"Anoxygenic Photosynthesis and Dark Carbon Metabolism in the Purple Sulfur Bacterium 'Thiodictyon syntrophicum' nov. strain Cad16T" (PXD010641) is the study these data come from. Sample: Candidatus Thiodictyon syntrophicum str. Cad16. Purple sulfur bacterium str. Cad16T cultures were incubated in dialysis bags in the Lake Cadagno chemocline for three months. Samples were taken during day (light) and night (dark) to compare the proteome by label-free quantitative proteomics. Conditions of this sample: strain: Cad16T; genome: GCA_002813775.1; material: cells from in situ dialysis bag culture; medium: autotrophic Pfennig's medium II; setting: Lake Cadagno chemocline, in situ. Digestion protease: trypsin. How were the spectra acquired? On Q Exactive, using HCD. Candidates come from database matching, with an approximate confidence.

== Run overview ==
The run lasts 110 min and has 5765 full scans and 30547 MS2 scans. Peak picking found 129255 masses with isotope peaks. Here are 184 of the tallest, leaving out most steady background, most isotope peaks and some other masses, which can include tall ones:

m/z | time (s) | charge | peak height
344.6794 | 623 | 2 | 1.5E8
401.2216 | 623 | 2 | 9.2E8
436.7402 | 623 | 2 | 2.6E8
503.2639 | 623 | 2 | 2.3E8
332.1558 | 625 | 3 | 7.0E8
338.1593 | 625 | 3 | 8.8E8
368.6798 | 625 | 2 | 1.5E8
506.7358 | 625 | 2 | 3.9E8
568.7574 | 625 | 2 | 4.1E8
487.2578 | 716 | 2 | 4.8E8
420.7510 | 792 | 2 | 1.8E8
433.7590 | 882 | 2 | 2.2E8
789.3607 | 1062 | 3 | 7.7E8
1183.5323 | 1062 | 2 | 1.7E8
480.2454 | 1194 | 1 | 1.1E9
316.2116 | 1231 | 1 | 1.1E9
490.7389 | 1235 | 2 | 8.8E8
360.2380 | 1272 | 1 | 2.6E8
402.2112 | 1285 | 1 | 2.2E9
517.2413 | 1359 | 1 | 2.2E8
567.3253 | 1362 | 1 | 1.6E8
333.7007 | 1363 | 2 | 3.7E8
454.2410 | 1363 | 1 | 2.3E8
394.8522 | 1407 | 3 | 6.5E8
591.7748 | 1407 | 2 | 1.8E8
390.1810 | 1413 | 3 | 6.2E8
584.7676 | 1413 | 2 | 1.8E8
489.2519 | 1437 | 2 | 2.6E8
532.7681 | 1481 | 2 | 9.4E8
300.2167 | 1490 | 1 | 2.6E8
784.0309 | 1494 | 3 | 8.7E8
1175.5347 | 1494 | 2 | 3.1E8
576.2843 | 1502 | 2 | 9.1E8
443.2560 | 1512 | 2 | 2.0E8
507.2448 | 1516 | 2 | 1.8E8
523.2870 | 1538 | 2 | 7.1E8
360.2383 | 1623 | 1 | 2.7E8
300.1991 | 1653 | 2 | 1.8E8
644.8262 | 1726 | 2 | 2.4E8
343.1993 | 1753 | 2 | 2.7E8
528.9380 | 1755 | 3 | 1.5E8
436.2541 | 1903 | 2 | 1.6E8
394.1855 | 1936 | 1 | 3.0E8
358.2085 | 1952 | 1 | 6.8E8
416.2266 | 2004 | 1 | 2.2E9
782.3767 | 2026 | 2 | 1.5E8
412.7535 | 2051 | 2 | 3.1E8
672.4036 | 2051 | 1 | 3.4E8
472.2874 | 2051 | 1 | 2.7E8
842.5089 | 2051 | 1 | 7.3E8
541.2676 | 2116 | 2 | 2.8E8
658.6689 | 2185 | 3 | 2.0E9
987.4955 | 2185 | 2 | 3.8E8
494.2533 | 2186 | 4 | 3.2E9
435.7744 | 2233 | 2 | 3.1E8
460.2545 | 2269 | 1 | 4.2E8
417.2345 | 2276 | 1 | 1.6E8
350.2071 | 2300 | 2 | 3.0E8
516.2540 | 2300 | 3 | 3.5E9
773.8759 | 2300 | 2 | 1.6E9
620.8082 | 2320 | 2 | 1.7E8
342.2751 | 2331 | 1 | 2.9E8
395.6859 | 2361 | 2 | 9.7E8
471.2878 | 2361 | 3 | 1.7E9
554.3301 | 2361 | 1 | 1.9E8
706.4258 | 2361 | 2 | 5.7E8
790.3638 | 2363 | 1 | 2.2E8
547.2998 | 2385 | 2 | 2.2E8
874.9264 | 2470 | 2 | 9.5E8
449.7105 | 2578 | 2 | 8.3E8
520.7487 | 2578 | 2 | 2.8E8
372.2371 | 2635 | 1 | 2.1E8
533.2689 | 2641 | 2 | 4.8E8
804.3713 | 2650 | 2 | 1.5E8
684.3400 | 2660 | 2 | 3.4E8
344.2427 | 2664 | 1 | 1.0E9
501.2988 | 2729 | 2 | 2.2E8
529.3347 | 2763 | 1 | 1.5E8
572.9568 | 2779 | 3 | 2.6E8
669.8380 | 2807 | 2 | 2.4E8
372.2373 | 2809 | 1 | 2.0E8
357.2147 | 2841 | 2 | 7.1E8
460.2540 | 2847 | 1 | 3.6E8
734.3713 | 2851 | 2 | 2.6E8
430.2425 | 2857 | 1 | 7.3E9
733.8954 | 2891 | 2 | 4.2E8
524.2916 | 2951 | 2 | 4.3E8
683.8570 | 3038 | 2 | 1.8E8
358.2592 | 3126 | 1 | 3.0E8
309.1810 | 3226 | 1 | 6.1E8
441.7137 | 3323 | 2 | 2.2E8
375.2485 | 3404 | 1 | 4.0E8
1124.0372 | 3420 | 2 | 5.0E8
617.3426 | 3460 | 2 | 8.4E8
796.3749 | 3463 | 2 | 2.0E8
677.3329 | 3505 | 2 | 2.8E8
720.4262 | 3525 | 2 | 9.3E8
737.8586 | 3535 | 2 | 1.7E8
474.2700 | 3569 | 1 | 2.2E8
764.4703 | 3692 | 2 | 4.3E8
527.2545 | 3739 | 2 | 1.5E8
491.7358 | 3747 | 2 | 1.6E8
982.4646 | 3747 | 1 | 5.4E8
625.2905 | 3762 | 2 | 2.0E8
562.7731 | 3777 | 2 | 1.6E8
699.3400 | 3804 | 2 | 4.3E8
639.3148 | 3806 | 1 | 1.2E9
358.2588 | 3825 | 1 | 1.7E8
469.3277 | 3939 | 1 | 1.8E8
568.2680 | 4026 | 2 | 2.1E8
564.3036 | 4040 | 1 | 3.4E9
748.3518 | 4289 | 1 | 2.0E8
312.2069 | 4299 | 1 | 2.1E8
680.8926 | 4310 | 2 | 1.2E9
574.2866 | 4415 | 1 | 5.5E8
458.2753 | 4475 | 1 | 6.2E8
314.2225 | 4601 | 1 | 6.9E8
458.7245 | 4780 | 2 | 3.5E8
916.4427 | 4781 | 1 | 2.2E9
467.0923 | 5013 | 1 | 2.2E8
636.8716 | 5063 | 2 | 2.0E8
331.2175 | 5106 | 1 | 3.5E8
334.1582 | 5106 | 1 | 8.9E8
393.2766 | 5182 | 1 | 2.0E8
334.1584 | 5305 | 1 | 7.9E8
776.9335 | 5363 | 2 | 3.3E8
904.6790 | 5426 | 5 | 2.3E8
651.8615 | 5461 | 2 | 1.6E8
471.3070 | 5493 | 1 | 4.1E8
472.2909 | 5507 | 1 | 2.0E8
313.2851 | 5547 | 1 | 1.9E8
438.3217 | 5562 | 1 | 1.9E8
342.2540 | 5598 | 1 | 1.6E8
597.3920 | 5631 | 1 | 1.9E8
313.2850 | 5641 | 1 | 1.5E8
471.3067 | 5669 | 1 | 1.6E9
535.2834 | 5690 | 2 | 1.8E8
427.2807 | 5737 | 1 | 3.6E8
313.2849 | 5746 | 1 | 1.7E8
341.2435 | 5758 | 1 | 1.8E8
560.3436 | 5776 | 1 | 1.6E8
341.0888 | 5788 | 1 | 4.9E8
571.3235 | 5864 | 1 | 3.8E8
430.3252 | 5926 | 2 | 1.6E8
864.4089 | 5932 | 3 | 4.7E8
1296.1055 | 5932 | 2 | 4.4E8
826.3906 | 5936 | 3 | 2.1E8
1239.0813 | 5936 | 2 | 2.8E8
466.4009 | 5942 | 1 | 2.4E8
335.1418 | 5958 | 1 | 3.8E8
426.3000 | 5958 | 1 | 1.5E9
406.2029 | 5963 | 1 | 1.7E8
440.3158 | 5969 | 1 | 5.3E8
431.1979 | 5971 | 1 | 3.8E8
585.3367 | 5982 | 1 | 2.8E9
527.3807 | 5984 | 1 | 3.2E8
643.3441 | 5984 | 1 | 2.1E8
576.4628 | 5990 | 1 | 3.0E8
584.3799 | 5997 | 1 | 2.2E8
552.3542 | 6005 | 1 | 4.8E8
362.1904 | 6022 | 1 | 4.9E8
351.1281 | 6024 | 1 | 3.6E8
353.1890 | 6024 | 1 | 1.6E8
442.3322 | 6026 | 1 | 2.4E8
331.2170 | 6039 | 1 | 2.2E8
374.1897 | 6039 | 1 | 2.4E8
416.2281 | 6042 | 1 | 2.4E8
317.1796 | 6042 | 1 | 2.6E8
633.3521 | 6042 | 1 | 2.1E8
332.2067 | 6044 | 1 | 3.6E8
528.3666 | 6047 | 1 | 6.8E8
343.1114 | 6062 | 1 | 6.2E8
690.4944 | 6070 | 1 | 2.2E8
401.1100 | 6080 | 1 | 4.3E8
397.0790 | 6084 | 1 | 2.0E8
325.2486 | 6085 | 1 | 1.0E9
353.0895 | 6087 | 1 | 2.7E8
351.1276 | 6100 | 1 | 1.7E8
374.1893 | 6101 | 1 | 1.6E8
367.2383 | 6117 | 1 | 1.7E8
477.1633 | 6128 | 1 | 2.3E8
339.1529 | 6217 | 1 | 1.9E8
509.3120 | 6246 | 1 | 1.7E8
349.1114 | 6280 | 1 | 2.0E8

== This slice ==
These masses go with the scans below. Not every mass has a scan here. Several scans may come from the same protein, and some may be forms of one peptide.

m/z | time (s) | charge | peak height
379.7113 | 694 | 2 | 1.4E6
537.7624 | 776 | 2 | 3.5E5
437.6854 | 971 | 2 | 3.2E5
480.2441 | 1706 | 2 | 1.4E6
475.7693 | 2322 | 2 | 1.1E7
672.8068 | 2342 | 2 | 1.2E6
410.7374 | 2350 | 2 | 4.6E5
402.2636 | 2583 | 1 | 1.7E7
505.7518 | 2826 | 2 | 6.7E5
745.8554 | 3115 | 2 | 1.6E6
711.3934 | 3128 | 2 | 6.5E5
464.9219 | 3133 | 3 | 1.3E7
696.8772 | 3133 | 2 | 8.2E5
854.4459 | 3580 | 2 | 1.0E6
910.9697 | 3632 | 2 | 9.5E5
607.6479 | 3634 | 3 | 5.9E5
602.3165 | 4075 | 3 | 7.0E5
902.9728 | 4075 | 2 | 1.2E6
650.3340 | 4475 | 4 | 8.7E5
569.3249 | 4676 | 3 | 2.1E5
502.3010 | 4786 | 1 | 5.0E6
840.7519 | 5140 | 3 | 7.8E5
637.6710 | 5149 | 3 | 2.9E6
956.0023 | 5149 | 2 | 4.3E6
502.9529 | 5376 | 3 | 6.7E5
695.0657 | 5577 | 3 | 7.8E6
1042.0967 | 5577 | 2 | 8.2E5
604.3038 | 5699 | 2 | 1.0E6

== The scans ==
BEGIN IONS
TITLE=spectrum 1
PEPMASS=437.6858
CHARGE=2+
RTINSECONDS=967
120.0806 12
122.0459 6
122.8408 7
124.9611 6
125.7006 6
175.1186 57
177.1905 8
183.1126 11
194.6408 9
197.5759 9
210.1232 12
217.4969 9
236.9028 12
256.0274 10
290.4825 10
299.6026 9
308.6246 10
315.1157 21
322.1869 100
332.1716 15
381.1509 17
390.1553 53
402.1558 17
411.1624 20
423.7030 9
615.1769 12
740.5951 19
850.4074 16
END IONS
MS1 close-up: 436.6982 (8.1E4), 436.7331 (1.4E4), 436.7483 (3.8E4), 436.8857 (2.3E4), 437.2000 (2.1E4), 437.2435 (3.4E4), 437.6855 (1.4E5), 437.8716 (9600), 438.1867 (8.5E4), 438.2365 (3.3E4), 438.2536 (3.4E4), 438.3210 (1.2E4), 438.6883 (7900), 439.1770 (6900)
Sequences that fit: not identified

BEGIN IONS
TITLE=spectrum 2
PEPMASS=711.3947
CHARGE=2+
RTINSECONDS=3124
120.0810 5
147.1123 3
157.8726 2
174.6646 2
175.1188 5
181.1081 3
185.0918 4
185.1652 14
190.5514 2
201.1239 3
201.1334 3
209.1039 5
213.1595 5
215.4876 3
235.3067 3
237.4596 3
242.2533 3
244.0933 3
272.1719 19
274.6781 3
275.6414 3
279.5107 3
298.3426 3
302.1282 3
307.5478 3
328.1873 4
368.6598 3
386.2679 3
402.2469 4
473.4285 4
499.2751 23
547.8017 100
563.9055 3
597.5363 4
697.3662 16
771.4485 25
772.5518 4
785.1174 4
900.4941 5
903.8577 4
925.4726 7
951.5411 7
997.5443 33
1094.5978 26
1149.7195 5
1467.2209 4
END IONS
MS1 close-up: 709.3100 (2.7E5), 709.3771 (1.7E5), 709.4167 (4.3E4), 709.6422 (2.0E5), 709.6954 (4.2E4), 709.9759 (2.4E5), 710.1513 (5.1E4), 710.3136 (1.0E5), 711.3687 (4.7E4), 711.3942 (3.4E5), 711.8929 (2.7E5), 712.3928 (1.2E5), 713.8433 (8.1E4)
Sequences that fit: {"IVDPPEGQALNLR": "99%"}
Interpreted peaks:
| m/z | ion |
|---|---|
| 175.1188 | y1 |
| 185.1652 | a2 |
| 213.1595 | b2 |
| 328.1873 | b3 |
| 402.2469 | y3 |
| 499.2751 | y9++ |
| 547.8017 | y10++ |
| 771.4485 | y7 |
| 900.4941 | y8 |
| 997.5443 | y9 |
| 1094.5978 | y10 |

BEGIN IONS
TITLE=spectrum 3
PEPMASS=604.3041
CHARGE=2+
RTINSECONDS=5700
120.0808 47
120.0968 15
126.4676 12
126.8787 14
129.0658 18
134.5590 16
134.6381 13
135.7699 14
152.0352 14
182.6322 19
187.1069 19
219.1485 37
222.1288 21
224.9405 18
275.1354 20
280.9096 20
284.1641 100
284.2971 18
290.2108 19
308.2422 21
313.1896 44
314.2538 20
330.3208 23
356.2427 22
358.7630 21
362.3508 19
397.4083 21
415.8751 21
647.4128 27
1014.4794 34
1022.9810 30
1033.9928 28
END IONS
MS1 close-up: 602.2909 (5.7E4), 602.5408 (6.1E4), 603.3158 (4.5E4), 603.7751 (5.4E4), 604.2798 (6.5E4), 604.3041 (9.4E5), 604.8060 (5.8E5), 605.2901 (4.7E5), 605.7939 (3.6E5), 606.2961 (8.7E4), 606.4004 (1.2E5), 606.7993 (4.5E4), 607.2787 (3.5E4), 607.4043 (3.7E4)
Sequences that fit: none found

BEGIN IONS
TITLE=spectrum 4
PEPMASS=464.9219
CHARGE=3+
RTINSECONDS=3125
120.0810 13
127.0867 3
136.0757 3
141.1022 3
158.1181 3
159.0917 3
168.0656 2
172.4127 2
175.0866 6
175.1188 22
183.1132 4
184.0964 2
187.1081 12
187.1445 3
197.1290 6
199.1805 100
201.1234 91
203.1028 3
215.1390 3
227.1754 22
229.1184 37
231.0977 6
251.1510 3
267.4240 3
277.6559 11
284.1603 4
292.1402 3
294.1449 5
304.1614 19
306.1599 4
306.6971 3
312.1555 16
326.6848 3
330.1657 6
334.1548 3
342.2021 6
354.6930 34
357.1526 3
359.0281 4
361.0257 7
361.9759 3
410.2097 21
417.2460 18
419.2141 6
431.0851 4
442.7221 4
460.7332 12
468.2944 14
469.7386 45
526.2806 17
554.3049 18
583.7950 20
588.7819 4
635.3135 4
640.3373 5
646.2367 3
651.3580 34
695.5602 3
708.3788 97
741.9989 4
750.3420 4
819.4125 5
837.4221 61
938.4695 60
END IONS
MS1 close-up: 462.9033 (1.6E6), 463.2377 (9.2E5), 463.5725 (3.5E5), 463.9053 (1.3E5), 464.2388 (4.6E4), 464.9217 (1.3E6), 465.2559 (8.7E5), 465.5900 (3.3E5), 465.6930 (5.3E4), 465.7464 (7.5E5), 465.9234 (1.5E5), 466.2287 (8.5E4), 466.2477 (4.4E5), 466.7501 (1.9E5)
Sequences that fit: {"LLDLTEGPHIER": "99%"}
Interpreted peaks:
| m/z | ion |
|---|---|
| 175.1188 | y1 |
| 187.1445 | internal LT-CO |
| 197.1290 | internal LT-H2O |
| 199.1805 | a2 |
| 201.1234 | internal LD-CO |
| 203.1028 | internal TE-CO |
| 215.1390 | internal LT |
| 227.1754 | b2 |
| 229.1184 | internal LD |
| 231.0977 | internal TE |
| 251.1510 | internal HI |
| 277.6559 | y4++ |
| 292.1402 | internal GPH |
| 304.1614 | y2 |
| 312.1555 | internal DLT-H2O |
| 330.1657 | internal DLT |
| 342.2021 | b3 |
| 354.6930 | y6++ |
| 410.2097 | y7-H2O++ |
| 417.2460 | y3 |
| 419.2141 | y7++ |
| 460.7332 | y8-H2O++ |
| 469.7386 | y8++ |
| 526.2806 | y9++ |
| 554.3049 | y4 |
| 583.7950 | y10++ |
| 640.3373 | y11++ |
| 651.3580 | y5 |
| 708.3788 | y6 |
| 819.4125 | y7-H2O |
| 837.4221 | y7 |
| 938.4695 | y8 |

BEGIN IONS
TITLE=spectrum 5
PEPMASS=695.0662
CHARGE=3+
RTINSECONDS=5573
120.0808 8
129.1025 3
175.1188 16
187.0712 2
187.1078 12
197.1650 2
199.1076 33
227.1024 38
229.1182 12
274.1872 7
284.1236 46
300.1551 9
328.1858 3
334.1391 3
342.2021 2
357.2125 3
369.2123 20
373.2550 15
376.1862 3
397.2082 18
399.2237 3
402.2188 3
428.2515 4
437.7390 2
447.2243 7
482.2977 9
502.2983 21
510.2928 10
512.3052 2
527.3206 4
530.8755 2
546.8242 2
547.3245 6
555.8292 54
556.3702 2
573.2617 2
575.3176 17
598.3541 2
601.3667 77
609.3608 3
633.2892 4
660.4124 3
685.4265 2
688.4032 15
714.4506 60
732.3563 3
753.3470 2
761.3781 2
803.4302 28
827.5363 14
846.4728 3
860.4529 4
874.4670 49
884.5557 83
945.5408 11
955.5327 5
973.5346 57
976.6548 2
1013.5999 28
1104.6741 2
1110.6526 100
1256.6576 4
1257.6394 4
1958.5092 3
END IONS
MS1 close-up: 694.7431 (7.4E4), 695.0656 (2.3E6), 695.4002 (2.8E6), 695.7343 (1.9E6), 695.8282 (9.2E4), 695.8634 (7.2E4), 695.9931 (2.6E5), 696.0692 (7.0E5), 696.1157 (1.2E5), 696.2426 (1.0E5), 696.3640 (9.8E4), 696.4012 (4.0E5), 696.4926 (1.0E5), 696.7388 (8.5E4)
Sequences that fit: {"KLDAFIDAVPEGLIVEVVR": "99%"}
Interpreted peaks:
| m/z | ion |
|---|---|
| 120.0808 | imm F |
| 175.1188 | y1 |
| 187.0712 | internal DA |
| 199.1076 | internal PE-CO |
| 227.1024 | internal PE |
| 229.1182 | internal LD |
| 274.1872 | y2 |
| 284.1236 | internal PEG |
| 300.1551 | internal LDA |
| 328.1858 | internal VEV |
| 334.1391 | internal DAF |
| 342.2021 | internal IVE |
| 357.2125 | b3 |
| 373.2550 | y3 |
| 376.1862 | internal FID |
| 397.2082 | internal AVPE |
| 399.2237 | internal IDAV |
| 402.2188 | b7++ |
| 428.2515 | b4 |
| 437.7390 | b8++ |
| 447.2243 | internal LDAF |
| 502.2983 | y4 |
| 510.2928 | internal PEGLI |
| 546.8242 | y10-H2O++ |
| 547.3245 | a5 |
| 555.8292 | y10++ |
| 575.3176 | b5 |
| 601.3667 | y5 |
| 609.3608 | internal PEGLIV |
| 660.4124 | a6 |
| 688.4032 | b6 |
| 714.4506 | y6 |
| 803.4302 | b7 |
| 827.5363 | y7 |
| 846.4728 | a8 |
| 874.4670 | b8 |
| 884.5557 | y8 |
| 945.5408 | a9 |
| 955.5327 | b9-H2O |
| 973.5346 | b9 |
| 1013.5999 | y9 |
| 1110.6526 | y10 |
| 1256.6576 | b12 |

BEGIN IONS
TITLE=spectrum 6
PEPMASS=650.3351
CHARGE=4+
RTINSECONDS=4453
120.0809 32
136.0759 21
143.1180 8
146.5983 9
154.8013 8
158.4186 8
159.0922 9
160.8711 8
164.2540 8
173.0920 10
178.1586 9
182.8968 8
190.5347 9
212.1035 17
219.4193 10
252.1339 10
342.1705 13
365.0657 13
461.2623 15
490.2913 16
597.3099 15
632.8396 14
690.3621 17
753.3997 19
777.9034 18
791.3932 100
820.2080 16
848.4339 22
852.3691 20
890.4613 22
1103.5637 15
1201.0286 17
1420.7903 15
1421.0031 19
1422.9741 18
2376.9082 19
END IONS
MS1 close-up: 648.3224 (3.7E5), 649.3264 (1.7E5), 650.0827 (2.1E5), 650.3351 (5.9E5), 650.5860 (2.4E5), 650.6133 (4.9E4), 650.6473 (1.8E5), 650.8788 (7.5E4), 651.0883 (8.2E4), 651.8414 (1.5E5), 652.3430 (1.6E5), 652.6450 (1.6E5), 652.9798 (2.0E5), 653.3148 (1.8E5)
Sequences that fit: {"AGTAGISPTFISDYLNVHGVHGEVR at M+1": "90%"}
Interpreted peaks:
| m/z | ion |
|---|---|
| 120.0809 | imm F |
| 136.0759 | imm Y |
| 173.0920 | internal TA |
| 212.1035 | b3-H2O |
| 597.3099 | y5 |
| 690.3621 | y12++ |
| 753.3997 | y7 |
| 791.3932 | y14++ |
| 890.4613 | y8 |
| 1103.5637 | b12 |

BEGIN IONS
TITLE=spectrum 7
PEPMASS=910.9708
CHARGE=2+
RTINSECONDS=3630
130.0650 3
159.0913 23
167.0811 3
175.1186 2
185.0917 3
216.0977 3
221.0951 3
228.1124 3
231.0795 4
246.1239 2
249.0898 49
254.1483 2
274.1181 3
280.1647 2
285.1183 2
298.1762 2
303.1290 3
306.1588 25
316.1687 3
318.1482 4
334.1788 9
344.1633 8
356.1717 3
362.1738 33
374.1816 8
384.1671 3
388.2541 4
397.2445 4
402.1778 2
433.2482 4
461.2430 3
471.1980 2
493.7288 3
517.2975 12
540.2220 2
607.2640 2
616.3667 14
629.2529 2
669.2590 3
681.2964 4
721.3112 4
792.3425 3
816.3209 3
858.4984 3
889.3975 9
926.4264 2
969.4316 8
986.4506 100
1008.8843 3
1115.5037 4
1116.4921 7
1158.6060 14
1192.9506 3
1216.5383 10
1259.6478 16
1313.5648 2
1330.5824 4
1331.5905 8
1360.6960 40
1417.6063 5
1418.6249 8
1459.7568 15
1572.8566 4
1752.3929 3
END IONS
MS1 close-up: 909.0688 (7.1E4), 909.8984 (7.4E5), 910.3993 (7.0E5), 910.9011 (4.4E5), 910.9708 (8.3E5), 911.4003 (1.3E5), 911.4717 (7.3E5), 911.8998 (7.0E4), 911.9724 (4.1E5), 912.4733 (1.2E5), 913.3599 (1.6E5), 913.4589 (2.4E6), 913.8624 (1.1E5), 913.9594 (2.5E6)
Sequences that fit: {"M(+15.99)TLVTTGNEEIVEQIK": "99%"}
Interpreted peaks:
| m/z | ion |
|---|---|
| 185.0917 | b2-CH4SO |
| 221.0951 | a2 |
| 231.0795 | b2-H2O |
| 249.0898 | b2 |
| 298.1762 | b3-CH4SO |
| 334.1788 | a3 |
| 344.1633 | b3-H2O |
| 362.1738 | b3 |
| 388.2541 | y3 |
| 397.2445 | b4-CH4SO |
| 433.2482 | a4 |
| 461.2430 | b4 |
| 517.2975 | y4 |
| 616.3667 | y5 |
| 858.4984 | y7 |
| 1158.6060 | y10 |
| 1259.6478 | y11 |
| 1360.6960 | y12 |
| 1459.7568 | y13 |
| 1572.8566 | y14 |
Probable second peptide in the scan: AGSWSNTEPPANWDMR (2+), giving y1 175.1186, b3 216.0977, y2 306.1588, b4 402.1778, y4 607.2640, y5 721.3112, y6 792.3425, y7 889.3975, y8 986.4506, y10 1216.5383, y11 1330.5824

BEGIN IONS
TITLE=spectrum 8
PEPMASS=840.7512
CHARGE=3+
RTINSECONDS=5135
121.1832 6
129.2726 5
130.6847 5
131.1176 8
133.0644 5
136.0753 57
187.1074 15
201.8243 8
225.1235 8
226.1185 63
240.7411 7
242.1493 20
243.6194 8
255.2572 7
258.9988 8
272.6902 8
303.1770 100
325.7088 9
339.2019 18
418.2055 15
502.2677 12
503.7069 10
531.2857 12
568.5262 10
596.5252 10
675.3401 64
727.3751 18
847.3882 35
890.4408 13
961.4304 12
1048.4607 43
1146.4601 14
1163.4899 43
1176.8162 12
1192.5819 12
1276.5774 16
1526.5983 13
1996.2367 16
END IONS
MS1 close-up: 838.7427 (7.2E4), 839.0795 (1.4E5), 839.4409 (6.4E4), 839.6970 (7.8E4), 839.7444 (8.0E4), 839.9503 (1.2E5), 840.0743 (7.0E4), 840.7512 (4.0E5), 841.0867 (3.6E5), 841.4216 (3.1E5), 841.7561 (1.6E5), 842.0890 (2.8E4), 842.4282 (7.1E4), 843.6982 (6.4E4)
Sequences that fit: {"IQPQIGPAYYLIDSNGDGSLDQR": "99%"}
Interpreted peaks:
| m/z | ion |
|---|---|
| 136.0753 | imm Y |
| 225.1235 | b2-NH3 |
| 226.1185 | internal QP |
| 242.1493 | b2 |
| 303.1770 | y2 |
| 339.2019 | b3 |
| 418.2055 | y3 |
| 531.2857 | y4 |
| 675.3401 | y6 |
| 847.3882 | y8 |
| 961.4304 | y9 |
| 1048.4607 | y10 |
| 1146.4601 | y11-NH3 |
| 1163.4899 | y11 |
| 1276.5774 | y12 |

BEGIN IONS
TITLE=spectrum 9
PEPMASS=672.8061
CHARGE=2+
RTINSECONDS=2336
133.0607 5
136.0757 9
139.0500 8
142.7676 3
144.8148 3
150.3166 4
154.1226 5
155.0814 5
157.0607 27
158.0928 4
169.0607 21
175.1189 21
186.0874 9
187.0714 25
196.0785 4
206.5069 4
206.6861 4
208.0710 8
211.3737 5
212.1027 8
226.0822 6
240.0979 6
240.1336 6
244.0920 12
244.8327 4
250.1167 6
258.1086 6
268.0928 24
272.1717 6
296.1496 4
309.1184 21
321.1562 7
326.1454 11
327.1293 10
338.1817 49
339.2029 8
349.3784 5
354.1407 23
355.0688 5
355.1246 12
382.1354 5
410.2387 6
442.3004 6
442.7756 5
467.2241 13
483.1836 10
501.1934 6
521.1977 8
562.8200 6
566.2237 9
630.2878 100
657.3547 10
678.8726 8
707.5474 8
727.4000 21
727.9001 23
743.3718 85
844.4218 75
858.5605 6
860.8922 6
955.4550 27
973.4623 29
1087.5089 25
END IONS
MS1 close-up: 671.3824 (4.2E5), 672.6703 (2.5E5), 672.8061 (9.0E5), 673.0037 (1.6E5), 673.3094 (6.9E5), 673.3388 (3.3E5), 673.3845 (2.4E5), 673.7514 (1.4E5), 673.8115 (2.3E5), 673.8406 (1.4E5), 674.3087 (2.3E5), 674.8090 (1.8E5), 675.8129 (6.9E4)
Sequences that fit: {"EGANETIYEYR": "99%"}
Interpreted peaks:
| m/z | ion |
|---|---|
| 136.0757 | imm Y |
| 158.0928 | y1-NH3 |
| 169.0607 | b2-H2O |
| 175.1189 | y1 |
| 186.0874 | internal AN |
| 187.0714 | b2 |
| 226.0822 | internal NE-H2O |
| 240.0979 | b3-H2O |
| 244.0920 | internal NE |
| 258.1086 | b3 |
| 321.1562 | y2-NH3 |
| 338.1817 | y2 |
| 354.1407 | b4-H2O |
| 355.1246 | b4-NH3 |
| 467.2241 | y3 |
| 483.1836 | b5-H2O |
| 501.1934 | b5 |
| 630.2878 | y4 |
| 743.3718 | y5 |
| 844.4218 | y6 |
| 955.4550 | y7-H2O |
| 973.4623 | y7 |
| 1087.5089 | y8 |

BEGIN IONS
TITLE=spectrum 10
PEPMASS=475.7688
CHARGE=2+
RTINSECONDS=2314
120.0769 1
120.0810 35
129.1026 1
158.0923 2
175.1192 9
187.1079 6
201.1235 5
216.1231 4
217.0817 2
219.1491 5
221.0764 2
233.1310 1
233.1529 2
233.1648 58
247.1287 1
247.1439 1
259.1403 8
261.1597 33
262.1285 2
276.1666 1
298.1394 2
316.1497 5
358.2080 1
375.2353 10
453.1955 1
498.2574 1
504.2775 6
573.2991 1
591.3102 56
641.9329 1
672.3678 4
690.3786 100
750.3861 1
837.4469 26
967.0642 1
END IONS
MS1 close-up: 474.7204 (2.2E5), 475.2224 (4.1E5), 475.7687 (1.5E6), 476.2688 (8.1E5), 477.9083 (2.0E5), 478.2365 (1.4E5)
Sequences that fit: {"IFVSEVTR": "99%"}
Interpreted peaks:
| m/z | ion |
|---|---|
| 120.0810 | imm F |
| 158.0923 | y1-NH3 |
| 175.1192 | y1 |
| 187.1079 | internal VS |
| 201.1235 | internal VT |
| 217.0817 | internal SE |
| 219.1491 | internal FV-CO |
| 233.1648 | a2 |
| 247.1439 | internal FV |
| 259.1403 | y2-NH3 |
| 261.1597 | b2 |
| 276.1666 | y2 |
| 298.1394 | internal VSE-H2O |
| 316.1497 | internal VSE |
| 358.2080 | y3-NH3 |
| 375.2353 | y3 |
| 504.2775 | y4 |
| 573.2991 | y5-H2O |
| 591.3102 | y5 |
| 672.3678 | y6-H2O |
| 690.3786 | y6 |
| 837.4469 | y7 |

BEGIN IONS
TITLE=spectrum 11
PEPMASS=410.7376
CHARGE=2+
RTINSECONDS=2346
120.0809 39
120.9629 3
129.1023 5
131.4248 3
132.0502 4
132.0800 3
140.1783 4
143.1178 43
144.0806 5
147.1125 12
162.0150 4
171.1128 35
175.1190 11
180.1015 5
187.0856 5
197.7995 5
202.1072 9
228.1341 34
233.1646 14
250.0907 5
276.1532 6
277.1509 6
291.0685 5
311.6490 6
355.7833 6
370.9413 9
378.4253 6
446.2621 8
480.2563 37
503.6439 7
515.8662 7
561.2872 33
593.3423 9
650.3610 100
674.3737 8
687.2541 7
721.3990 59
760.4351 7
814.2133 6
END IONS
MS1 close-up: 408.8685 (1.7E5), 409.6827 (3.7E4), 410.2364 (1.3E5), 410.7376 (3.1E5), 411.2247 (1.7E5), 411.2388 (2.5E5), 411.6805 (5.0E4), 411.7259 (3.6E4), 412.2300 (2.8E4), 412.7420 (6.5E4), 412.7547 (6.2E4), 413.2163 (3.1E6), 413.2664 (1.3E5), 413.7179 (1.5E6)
Sequences that fit: {"VAGLFSAR": "99%"}
Interpreted peaks:
| m/z | ion |
|---|---|
| 120.0809 | imm F |
| 143.1178 | a2 |
| 171.1128 | b2 |
| 175.1190 | y1 |
| 228.1341 | b3 |
| 480.2563 | y4 |
| 593.3423 | y5 |
| 650.3610 | y6 |
| 721.3990 | y7 |

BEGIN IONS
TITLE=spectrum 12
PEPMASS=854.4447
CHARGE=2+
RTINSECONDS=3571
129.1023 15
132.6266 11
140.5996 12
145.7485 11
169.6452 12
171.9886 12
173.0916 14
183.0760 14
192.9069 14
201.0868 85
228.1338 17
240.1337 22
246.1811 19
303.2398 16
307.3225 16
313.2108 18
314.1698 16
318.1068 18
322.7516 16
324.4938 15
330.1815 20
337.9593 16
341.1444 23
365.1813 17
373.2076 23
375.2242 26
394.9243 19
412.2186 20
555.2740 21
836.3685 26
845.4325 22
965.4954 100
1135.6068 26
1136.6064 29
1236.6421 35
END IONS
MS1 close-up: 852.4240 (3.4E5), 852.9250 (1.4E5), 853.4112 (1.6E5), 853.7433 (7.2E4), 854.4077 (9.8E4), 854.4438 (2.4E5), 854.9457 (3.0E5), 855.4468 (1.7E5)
Sequences that fit: {"EALSATGITGM(+15.99)TAIEVK": "90%"}
Interpreted peaks:
| m/z | ion |
|---|---|
| 129.1023 | y1-H2O |
| 173.0916 | a2 |
| 183.0760 | b2-H2O |
| 201.0868 | b2 |
| 246.1811 | y2 |
| 314.1698 | b3 |
| 373.2076 | internal LSAT |
| 375.2242 | y3 |
| 555.2740 | b6-H2O |
| 845.4325 | p-H2O++ |
| 965.4954 | y9 |
| 1135.6068 | y11 |
| 1136.6064 | y11 isotope |
| 1236.6421 | y12 |

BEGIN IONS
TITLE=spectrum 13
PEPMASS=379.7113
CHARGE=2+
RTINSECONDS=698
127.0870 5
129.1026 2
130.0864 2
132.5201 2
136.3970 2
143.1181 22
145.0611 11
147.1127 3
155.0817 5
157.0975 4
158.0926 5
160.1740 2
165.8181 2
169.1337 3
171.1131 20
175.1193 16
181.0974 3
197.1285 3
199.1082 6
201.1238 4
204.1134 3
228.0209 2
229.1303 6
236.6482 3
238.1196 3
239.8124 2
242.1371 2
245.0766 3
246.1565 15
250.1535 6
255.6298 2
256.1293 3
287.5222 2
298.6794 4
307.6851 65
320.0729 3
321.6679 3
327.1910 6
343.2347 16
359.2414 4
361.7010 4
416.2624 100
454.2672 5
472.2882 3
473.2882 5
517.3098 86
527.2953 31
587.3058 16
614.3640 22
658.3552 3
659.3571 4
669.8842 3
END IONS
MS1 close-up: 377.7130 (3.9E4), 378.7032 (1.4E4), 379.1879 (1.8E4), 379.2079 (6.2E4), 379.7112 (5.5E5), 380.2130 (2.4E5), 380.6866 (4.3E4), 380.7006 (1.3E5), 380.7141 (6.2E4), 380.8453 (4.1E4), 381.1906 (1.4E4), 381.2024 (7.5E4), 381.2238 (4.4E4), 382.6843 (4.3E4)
Sequences that fit: {"SGPTGIAR": "99%"}
Interpreted peaks:
| m/z | ion |
|---|---|
| 127.0870 | internal GP-CO |
| 143.1181 | internal GI-CO |
| 145.0611 | b2 |
| 155.0817 | internal GP |
| 158.0926 | y1-NH3 |
| 171.1131 | internal GI |
| 175.1193 | y1 |
| 181.0974 | internal PT-H2O |
| 199.1082 | internal PT |
| 229.1303 | y2-NH3 |
| 238.1196 | internal GPT-H2O |
| 246.1565 | y2 |
| 250.1535 | y5-H2O++ |
| 256.1293 | internal GPT |
| 298.6794 | y6-H2O++ |
| 307.6851 | y6++ |
| 327.1910 | y7-H2O++ |
| 359.2414 | y3 |
| 416.2624 | y4 |
| 517.3098 | y5 |
| 614.3640 | y6 |

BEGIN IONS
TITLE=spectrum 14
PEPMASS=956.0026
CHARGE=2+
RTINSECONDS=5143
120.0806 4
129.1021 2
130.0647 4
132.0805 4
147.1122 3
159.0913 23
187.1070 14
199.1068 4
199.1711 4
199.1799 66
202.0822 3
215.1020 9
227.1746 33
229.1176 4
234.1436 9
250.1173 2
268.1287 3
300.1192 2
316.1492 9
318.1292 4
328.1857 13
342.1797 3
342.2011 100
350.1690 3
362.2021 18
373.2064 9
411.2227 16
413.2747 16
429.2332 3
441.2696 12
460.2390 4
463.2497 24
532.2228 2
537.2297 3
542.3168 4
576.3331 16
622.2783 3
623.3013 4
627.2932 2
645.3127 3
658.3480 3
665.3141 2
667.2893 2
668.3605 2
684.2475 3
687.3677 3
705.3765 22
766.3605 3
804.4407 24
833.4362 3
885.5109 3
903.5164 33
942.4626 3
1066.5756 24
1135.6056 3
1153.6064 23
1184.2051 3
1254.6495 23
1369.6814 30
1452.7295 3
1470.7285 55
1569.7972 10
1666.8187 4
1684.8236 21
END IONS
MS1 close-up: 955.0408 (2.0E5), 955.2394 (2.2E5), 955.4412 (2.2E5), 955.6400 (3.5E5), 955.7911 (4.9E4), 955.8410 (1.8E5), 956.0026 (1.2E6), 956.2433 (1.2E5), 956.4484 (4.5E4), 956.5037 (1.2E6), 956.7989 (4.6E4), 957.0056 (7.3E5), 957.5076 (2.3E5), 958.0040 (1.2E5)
Sequences that fit: {"IIDVTDTSYVVELTGASK": "99%"}
Interpreted peaks:
| m/z | ion |
|---|---|
| 129.1021 | y1-H2O |
| 147.1122 | y1 |
| 187.1070 | internal DV-CO |
| 199.1799 | a2 |
| 215.1020 | internal DV |
| 227.1746 | b2 |
| 229.1176 | internal ID |
| 234.1436 | y2 |
| 300.1192 | internal TDT-H2O |
| 316.1492 | internal DVT |
| 318.1292 | internal TDT |
| 328.1857 | internal IDV |
| 342.2011 | b3 |
| 350.1690 | internal SYV |
| 362.2021 | y4 |
| 413.2747 | a4 |
| 429.2332 | internal IDVT |
| 441.2696 | b4 |
| 463.2497 | y5 |
| 542.3168 | b5 |
| 576.3331 | y6 |
| 687.3677 | y7-H2O |
| 705.3765 | y7 |
| 804.4407 | y8 |
| 903.5164 | y9 |
| 1066.5756 | y10 |
| 1135.6056 | y11-H2O |
| 1153.6064 | y11 |
| 1254.6495 | y12 |
| 1369.6814 | y13 |
| 1452.7295 | y14-H2O |
| 1470.7285 | y14 |
| 1569.7972 | y15 |
| 1666.8187 | y16-H2O |
| 1684.8236 | y16 |

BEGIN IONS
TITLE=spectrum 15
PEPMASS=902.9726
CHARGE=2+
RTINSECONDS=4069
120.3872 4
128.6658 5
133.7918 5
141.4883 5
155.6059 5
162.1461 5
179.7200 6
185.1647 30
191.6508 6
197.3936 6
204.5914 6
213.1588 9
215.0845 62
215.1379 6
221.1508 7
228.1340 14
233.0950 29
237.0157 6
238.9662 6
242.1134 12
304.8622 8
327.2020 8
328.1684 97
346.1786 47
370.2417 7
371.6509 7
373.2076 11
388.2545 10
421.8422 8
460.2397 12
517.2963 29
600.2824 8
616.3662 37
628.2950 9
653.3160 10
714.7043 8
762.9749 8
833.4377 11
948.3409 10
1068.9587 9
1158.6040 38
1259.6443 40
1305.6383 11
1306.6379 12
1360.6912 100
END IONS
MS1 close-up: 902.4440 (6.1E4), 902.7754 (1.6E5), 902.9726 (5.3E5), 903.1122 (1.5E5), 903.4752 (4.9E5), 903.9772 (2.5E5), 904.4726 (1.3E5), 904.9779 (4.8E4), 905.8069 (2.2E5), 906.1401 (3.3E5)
Against scan 7, the neutral mass is about 16.00 Da lighter. The peaks in common include that scan's y3, y4, y5, y10, y11 and y12. Shifted by that mass: scan 7's b2 to 233.0950, b3 to 346.1786.
Sequences that fit: {"MTLVTTGNEEIVEQIK": "99%"}
Interpreted peaks:
| m/z | ion |
|---|---|
| 185.1647 | internal LV-CO |
| 213.1588 | internal LV |
| 215.0845 | b2-H2O |
| 215.1379 | internal TL |
| 233.0950 | b2 |
| 328.1684 | b3-H2O |
| 346.1786 | b3 |
| 370.2417 | y3-H2O |
| 388.2545 | y3 |
| 517.2963 | y4 |
| 616.3662 | y5 |
| 1158.6040 | y10 |
| 1259.6443 | y11 |
| 1360.6912 | y12 |

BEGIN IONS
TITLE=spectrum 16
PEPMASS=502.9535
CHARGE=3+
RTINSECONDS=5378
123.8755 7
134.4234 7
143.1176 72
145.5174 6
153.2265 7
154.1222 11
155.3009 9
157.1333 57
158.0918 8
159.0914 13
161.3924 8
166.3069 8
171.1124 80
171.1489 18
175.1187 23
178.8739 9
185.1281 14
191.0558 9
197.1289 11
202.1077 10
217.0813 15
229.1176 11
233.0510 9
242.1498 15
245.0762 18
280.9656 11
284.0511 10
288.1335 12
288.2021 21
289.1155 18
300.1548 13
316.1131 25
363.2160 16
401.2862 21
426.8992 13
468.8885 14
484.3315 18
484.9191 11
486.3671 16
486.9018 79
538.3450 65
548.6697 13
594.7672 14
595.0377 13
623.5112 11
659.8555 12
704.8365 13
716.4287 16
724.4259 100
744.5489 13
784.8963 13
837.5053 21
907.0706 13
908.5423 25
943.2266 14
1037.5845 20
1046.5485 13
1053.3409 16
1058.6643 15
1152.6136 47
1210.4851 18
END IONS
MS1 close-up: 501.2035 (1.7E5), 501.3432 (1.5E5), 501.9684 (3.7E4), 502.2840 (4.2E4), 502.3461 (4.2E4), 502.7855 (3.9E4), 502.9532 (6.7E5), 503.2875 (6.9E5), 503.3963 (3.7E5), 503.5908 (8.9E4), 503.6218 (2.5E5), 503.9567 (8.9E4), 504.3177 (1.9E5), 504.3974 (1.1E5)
Sequences that fit: {"VAALDEALWHLLR": "99%"}
Interpreted peaks:
| m/z | ion |
|---|---|
| 143.1176 | a2 |
| 157.1333 | internal AL-CO |
| 158.0918 | y1-NH3 |
| 159.0914 | imm W |
| 171.1124 | b2 |
| 175.1187 | y1 |
| 185.1281 | internal AL |
| 217.0813 | internal DE-CO |
| 229.1176 | internal LD |
| 242.1498 | b3 |
| 245.0762 | internal DE |
| 288.2021 | y2 |
| 300.1548 | internal ALD |
| 316.1131 | internal DEA |
| 401.2862 | y3 |
| 538.3450 | y4 |
| 724.4259 | y5 |
| 837.5053 | y6 |
| 908.5423 | y7 |
| 1037.5845 | y8 |
| 1152.6136 | y9 |

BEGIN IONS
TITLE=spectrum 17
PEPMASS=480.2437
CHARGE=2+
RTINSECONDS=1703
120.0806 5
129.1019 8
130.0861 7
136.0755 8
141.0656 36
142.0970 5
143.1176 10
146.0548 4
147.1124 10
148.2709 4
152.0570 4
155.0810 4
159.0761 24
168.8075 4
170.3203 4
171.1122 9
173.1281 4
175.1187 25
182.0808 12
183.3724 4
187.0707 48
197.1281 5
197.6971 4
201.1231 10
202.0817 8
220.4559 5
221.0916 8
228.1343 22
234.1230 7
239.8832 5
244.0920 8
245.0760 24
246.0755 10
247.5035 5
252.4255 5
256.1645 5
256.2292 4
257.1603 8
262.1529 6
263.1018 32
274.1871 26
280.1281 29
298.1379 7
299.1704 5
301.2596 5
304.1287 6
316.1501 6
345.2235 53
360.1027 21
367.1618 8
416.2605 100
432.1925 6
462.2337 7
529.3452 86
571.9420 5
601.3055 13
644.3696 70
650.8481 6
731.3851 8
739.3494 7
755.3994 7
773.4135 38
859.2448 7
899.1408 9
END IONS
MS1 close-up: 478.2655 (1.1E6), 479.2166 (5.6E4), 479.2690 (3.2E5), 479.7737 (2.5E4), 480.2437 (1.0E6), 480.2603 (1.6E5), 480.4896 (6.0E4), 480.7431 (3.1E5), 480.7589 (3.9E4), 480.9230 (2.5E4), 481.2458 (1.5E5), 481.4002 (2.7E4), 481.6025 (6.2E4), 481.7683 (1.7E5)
Sequences that fit: {"ADEDLAAVR": "99%"}
Interpreted peaks:
| m/z | ion |
|---|---|
| 143.1176 | internal AV-CO |
| 159.0761 | a2 |
| 171.1122 | internal AV |
| 175.1187 | y1 |
| 187.0707 | b2 |
| 245.0760 | internal DE |
| 256.1645 | internal LAA |
| 257.1603 | y2-NH3 |
| 274.1871 | y2 |
| 345.2235 | y3 |
| 360.1027 | internal DED |
| 416.2605 | y4 |
| 529.3452 | y5 |
| 644.3696 | y6 |
| 755.3994 | y7-H2O |
| 773.4135 | y7 |

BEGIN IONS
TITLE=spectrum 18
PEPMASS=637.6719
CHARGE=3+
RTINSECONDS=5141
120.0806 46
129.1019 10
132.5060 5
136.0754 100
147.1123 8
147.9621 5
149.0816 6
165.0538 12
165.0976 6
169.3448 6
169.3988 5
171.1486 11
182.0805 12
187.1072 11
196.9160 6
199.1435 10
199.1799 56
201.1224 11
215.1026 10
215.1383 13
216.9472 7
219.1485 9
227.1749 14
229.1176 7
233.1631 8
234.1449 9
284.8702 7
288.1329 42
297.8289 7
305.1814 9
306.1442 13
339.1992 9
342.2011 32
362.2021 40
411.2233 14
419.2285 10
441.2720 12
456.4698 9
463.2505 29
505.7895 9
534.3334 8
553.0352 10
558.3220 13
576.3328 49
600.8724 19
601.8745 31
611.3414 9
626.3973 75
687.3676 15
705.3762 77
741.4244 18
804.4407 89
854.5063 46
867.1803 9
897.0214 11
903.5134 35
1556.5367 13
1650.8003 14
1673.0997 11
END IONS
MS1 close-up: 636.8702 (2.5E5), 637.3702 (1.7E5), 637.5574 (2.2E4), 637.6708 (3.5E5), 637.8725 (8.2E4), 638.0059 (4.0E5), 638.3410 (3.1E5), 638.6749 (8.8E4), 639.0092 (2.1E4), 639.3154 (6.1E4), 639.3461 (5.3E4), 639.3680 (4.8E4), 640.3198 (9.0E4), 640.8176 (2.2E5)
Same neutral mass as scan 14, in a different charge state and at about the same time. Shared peaks include that scan's y1, y2, y4, y5, y6, y7, y8 and y9.
Sequences that fit: {"IIDVTDTSYVVELTGASK": "99%"}
Interpreted peaks:
| m/z | ion |
|---|---|
| 129.1019 | y1-H2O |
| 136.0754 | imm Y |
| 147.1123 | y1 |
| 171.1486 | internal VV-CO |
| 187.1072 | internal DV-CO |
| 199.1435 | internal VV |
| 199.1799 | a2 |
| 201.1224 | internal VT |
| 215.1026 | internal DV |
| 215.1383 | internal LT |
| 227.1749 | b2 |
| 229.1176 | internal ID |
| 234.1449 | y2 |
| 305.1814 | y3 |
| 342.2011 | b3 |
| 362.2021 | y4 |
| 441.2720 | b4 |
| 463.2505 | y5 |
| 558.3220 | y6-H2O |
| 576.3328 | y6 |
| 687.3676 | y7-H2O |
| 705.3762 | y7 |
| 804.4407 | y8 |
| 903.5134 | y9 |

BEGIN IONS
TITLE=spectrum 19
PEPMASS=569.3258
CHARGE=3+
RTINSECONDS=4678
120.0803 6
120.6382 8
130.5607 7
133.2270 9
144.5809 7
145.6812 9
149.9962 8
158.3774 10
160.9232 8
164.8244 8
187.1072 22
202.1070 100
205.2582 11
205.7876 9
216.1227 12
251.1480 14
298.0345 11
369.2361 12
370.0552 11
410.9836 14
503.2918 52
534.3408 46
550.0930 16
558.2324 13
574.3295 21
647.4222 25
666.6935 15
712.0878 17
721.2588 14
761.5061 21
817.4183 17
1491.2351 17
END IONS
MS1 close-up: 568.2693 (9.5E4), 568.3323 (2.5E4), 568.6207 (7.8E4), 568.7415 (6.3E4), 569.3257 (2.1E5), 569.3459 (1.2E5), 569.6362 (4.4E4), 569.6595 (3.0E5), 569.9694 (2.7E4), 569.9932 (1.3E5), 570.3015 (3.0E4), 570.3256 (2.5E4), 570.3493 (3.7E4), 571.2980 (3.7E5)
Sequences that fit: {"HIIAVLLENEAGALSR": "90%"}
Interpreted peaks:
| m/z | ion |
|---|---|
| 251.1480 | b2 |
| 503.2918 | y5 |
| 534.3408 | b5 |
| 574.3295 | y6 |
| 647.4222 | b6 |
| 817.4183 | y8 |

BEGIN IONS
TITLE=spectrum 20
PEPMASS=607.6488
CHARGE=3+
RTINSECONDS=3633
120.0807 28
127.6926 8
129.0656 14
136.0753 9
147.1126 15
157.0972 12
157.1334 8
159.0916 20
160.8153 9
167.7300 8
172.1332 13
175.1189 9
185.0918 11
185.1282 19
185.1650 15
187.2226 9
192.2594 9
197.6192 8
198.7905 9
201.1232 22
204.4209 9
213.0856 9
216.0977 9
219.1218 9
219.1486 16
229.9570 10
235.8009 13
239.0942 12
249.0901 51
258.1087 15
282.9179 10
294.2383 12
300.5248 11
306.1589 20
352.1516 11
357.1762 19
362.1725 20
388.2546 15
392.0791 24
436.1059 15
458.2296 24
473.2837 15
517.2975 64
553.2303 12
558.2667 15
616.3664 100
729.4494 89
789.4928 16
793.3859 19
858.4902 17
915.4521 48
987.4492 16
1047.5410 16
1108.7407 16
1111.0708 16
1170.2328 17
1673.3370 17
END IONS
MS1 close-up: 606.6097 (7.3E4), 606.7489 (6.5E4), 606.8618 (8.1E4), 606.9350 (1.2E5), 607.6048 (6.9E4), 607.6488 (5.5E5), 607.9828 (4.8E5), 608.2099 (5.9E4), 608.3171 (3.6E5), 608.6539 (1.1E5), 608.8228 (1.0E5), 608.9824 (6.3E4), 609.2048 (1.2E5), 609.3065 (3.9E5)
The same neutral mass as scan 7, in a different charge state and at about the same time. Shared peaks include scan 7's b2, b3, y3, y4, y5 and y7.
Sequences that fit: {"M(+15.99)TLVTTGNEEIVEQIK": "99%"}
Interpreted peaks:
| m/z | ion |
|---|---|
| 147.1126 | y1 |
| 185.0918 | b2-CH4SO |
| 249.0901 | b2 |
| 357.1762 | internal VEQ |
| 362.1725 | b3 |
| 388.2546 | y3 |
| 517.2975 | y4 |
| 616.3664 | y5 |
| 729.4494 | y6 |
| 858.4902 | y7 |

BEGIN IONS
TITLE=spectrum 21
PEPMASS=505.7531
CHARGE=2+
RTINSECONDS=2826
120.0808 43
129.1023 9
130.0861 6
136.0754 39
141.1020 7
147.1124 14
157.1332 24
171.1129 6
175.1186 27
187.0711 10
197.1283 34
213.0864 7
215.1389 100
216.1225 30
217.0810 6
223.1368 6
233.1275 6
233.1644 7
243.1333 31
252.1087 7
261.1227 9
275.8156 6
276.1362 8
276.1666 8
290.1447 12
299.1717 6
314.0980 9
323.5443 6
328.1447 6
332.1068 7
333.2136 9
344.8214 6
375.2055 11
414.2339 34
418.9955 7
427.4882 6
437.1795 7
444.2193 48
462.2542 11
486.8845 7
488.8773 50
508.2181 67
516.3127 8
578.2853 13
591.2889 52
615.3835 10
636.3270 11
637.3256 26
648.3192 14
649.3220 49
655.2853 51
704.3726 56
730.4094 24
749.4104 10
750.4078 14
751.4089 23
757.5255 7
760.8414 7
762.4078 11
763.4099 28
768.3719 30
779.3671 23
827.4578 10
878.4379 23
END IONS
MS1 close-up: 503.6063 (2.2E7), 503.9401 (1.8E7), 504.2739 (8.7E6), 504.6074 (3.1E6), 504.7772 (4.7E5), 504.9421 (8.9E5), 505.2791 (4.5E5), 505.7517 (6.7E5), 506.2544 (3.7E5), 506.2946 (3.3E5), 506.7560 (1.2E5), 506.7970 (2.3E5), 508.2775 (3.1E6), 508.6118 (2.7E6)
Sequences that fit: {"EILFAM(+15.99)DR": "99%"}
Interpreted peaks:
| m/z | ion |
|---|---|
| 120.0808 | imm F |
| 175.1186 | y1 |
| 215.1389 | a2 |
| 243.1333 | b2 |
| 290.1447 | y2 |
| 328.1447 | y5++ |
| 437.1795 | y3 |
| 444.2193 | y4-CH4SO |
| 508.2181 | y4 |
| 591.2889 | y5-CH4SO |
| 655.2853 | y5 |
| 704.3726 | y6-CH4SO |
| 768.3719 | y6 |

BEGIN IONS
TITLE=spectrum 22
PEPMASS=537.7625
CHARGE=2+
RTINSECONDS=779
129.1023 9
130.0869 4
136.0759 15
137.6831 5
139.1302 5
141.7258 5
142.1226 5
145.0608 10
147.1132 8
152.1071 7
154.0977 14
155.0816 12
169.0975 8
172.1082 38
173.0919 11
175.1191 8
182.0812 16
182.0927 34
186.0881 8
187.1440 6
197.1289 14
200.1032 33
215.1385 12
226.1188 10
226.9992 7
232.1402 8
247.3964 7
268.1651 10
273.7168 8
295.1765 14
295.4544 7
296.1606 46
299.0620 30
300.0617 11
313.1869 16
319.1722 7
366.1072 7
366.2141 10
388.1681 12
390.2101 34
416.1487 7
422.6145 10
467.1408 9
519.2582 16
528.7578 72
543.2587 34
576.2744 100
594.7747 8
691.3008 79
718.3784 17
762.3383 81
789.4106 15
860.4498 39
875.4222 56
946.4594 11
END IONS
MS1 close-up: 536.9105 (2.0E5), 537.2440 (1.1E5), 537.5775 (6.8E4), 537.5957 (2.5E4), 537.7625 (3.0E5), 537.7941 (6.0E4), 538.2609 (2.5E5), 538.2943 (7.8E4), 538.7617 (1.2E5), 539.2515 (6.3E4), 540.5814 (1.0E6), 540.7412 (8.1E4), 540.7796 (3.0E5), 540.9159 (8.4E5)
Sequences that fit: {"QALADGEASGR": "99%"}
Interpreted peaks:
| m/z | ion |
|---|---|
| 145.0608 | internal SG |
| 172.1082 | a2 |
| 175.1191 | y1 |
| 182.0927 | b2-H2O |
| 200.1032 | b2 |
| 232.1402 | y2 |
| 295.1765 | b3-H2O |
| 296.1606 | b3-NH3 |
| 313.1869 | b3 |
| 319.1722 | y3 |
| 366.2141 | b4-H2O |
| 390.2101 | y4 |
| 528.7578 | p-H2O++ |
| 576.2744 | y6 |
| 691.3008 | y7 |
| 762.3383 | y8 |
| 875.4222 | y9 |
| 946.4594 | y10 |

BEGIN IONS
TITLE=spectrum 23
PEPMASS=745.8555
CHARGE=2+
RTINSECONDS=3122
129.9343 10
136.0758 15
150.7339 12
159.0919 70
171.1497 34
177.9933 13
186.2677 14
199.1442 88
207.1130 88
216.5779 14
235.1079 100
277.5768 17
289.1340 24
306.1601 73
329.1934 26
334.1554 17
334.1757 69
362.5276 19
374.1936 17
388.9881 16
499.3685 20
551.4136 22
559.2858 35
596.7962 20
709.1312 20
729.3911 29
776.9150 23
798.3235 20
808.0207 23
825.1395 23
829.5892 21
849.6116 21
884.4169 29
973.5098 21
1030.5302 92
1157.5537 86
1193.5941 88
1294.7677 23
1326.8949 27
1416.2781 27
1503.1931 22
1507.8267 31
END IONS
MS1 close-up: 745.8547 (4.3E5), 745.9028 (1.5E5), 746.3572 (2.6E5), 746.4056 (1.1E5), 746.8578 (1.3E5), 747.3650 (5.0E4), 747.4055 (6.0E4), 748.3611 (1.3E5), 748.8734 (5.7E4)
Sequences that fit: {"WFNGEQGITEGPR": "65%"}
Interpreted peaks:
| m/z | ion |
|---|---|
| 159.0919 | imm W |
| 306.1601 | a2 |
| 329.1934 | y3 |
| 334.1554 | b2 |
| 559.2858 | y5 |
| 729.3911 | y7 |
| 1157.5537 | y11 |

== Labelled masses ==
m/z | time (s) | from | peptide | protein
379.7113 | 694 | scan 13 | SGPTGIAR | Acetolactate synthase small subunit (A0A2K8UER2)
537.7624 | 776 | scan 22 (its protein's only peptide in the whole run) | QALADGEASGR | Antitoxin ParD (A0A2K8UI99) (rests on one peptide)
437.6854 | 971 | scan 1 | unassigned | -
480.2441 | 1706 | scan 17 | ADEDLAAVR | Glycoside hydrolase family 57 (A0A2K8UH64)
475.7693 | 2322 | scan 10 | IFVSEVTR | Transcriptional regulator (A0A2K8UDA7)
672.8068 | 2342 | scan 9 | EGANETIYEYR | DUF2782 domain-containing protein (A0A2K8U5L6)
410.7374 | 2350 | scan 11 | VAGLFSAR | Acetolactate synthase small subunit (A0A2K8UER2)
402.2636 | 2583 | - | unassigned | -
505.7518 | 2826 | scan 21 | EILFAM(+15.99)DR | Glycoside hydrolase family 57 (A0A2K8UH64)
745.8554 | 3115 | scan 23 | WFNGEQGITEGPR (uncertain) | Glycoside hydrolase family 57 (A0A2K8UH64), if the peptide is right
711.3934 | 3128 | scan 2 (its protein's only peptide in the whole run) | IVDPPEGQALNLR | ybeY (rests on one peptide)
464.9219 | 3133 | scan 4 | LLDLTEGPHIER | Acetolactate synthase small subunit (A0A2K8UER2)
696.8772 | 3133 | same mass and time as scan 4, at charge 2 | LLDLTEGPHIER | Acetolactate synthase small subunit (A0A2K8UER2)
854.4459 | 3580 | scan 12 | EALSATGITGM(+15.99)TAIEVK | Transcriptional regulator (A0A2K8UDA7)
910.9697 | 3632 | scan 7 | M(+15.99)TLVTTGNEEIVEQIK | Acetolactate synthase small subunit (A0A2K8UER2)
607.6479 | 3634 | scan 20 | M(+15.99)TLVTTGNEEIVEQIK | Acetolactate synthase small subunit (A0A2K8UER2)
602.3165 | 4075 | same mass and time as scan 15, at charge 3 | MTLVTTGNEEIVEQIK | Acetolactate synthase small subunit (A0A2K8UER2)
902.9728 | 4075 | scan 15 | MTLVTTGNEEIVEQIK | Acetolactate synthase small subunit (A0A2K8UER2)
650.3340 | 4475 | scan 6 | AGTAGISPTFISDYLNVHGVHGEVR at M+1 | Glycoside hydrolase family 57 (A0A2K8UH64)
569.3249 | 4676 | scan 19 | HIIAVLLENEAGALSR | Acetolactate synthase small subunit (A0A2K8UER2)
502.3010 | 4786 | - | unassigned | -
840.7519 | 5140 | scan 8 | IQPQIGPAYYLIDSNGDGSLDQR | DUF2782 domain-containing protein (A0A2K8U5L6)
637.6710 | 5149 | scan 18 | IIDVTDTSYVVELTGASK | Acetolactate synthase small subunit (A0A2K8UER2)
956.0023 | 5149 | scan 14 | IIDVTDTSYVVELTGASK | Acetolactate synthase small subunit (A0A2K8UER2)
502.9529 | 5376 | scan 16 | VAALDEALWHLLR | Glycoside hydrolase family 57 (A0A2K8UH64)
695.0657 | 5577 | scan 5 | KLDAFIDAVPEGLIVEVVR | Acetolactate synthase small subunit (A0A2K8UER2)
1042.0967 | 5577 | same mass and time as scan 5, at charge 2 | KLDAFIDAVPEGLIVEVVR | Acetolactate synthase small subunit (A0A2K8UER2)
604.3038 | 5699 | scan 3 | unassigned | -

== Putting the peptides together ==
- Scans 4, 5, 7, 11, 13, 14, 15, 18, 19 and 20: 7 peptides of Acetolactate synthase small subunit (THSYN_25720, A0A2K8UER2, Candidatus Thiodictyon). These scans cover residues 3-26, 46-61, 73-84 and 112-156 of its 163 residues.
- Scans 6, 16, 17 and 21: 4 peptides of Glycoside hydrolase family 57 (THSYN_28265, A0A2K8UH64, Candidatus Thiodictyon). These scans cover residues 31-38, 264-288, 345-357 and 374-382 of its 448 residues. Scan 23 may belong here too.
- Scans 8 and 9: 2 peptides of DUF2782 domain-containing protein (THSYN_04765, A0A2K8U5L6, Candidatus Thiodictyon). These scans cover residues 62-72 and 82-104 of its 122 residues.
- Scans 10 and 12: 2 peptides of Transcriptional regulator (THSYN_23250, A0A2K8UDA7, Candidatus Thiodictyon). These scans cover residues 18-34 and 91-98 of its 112 residues.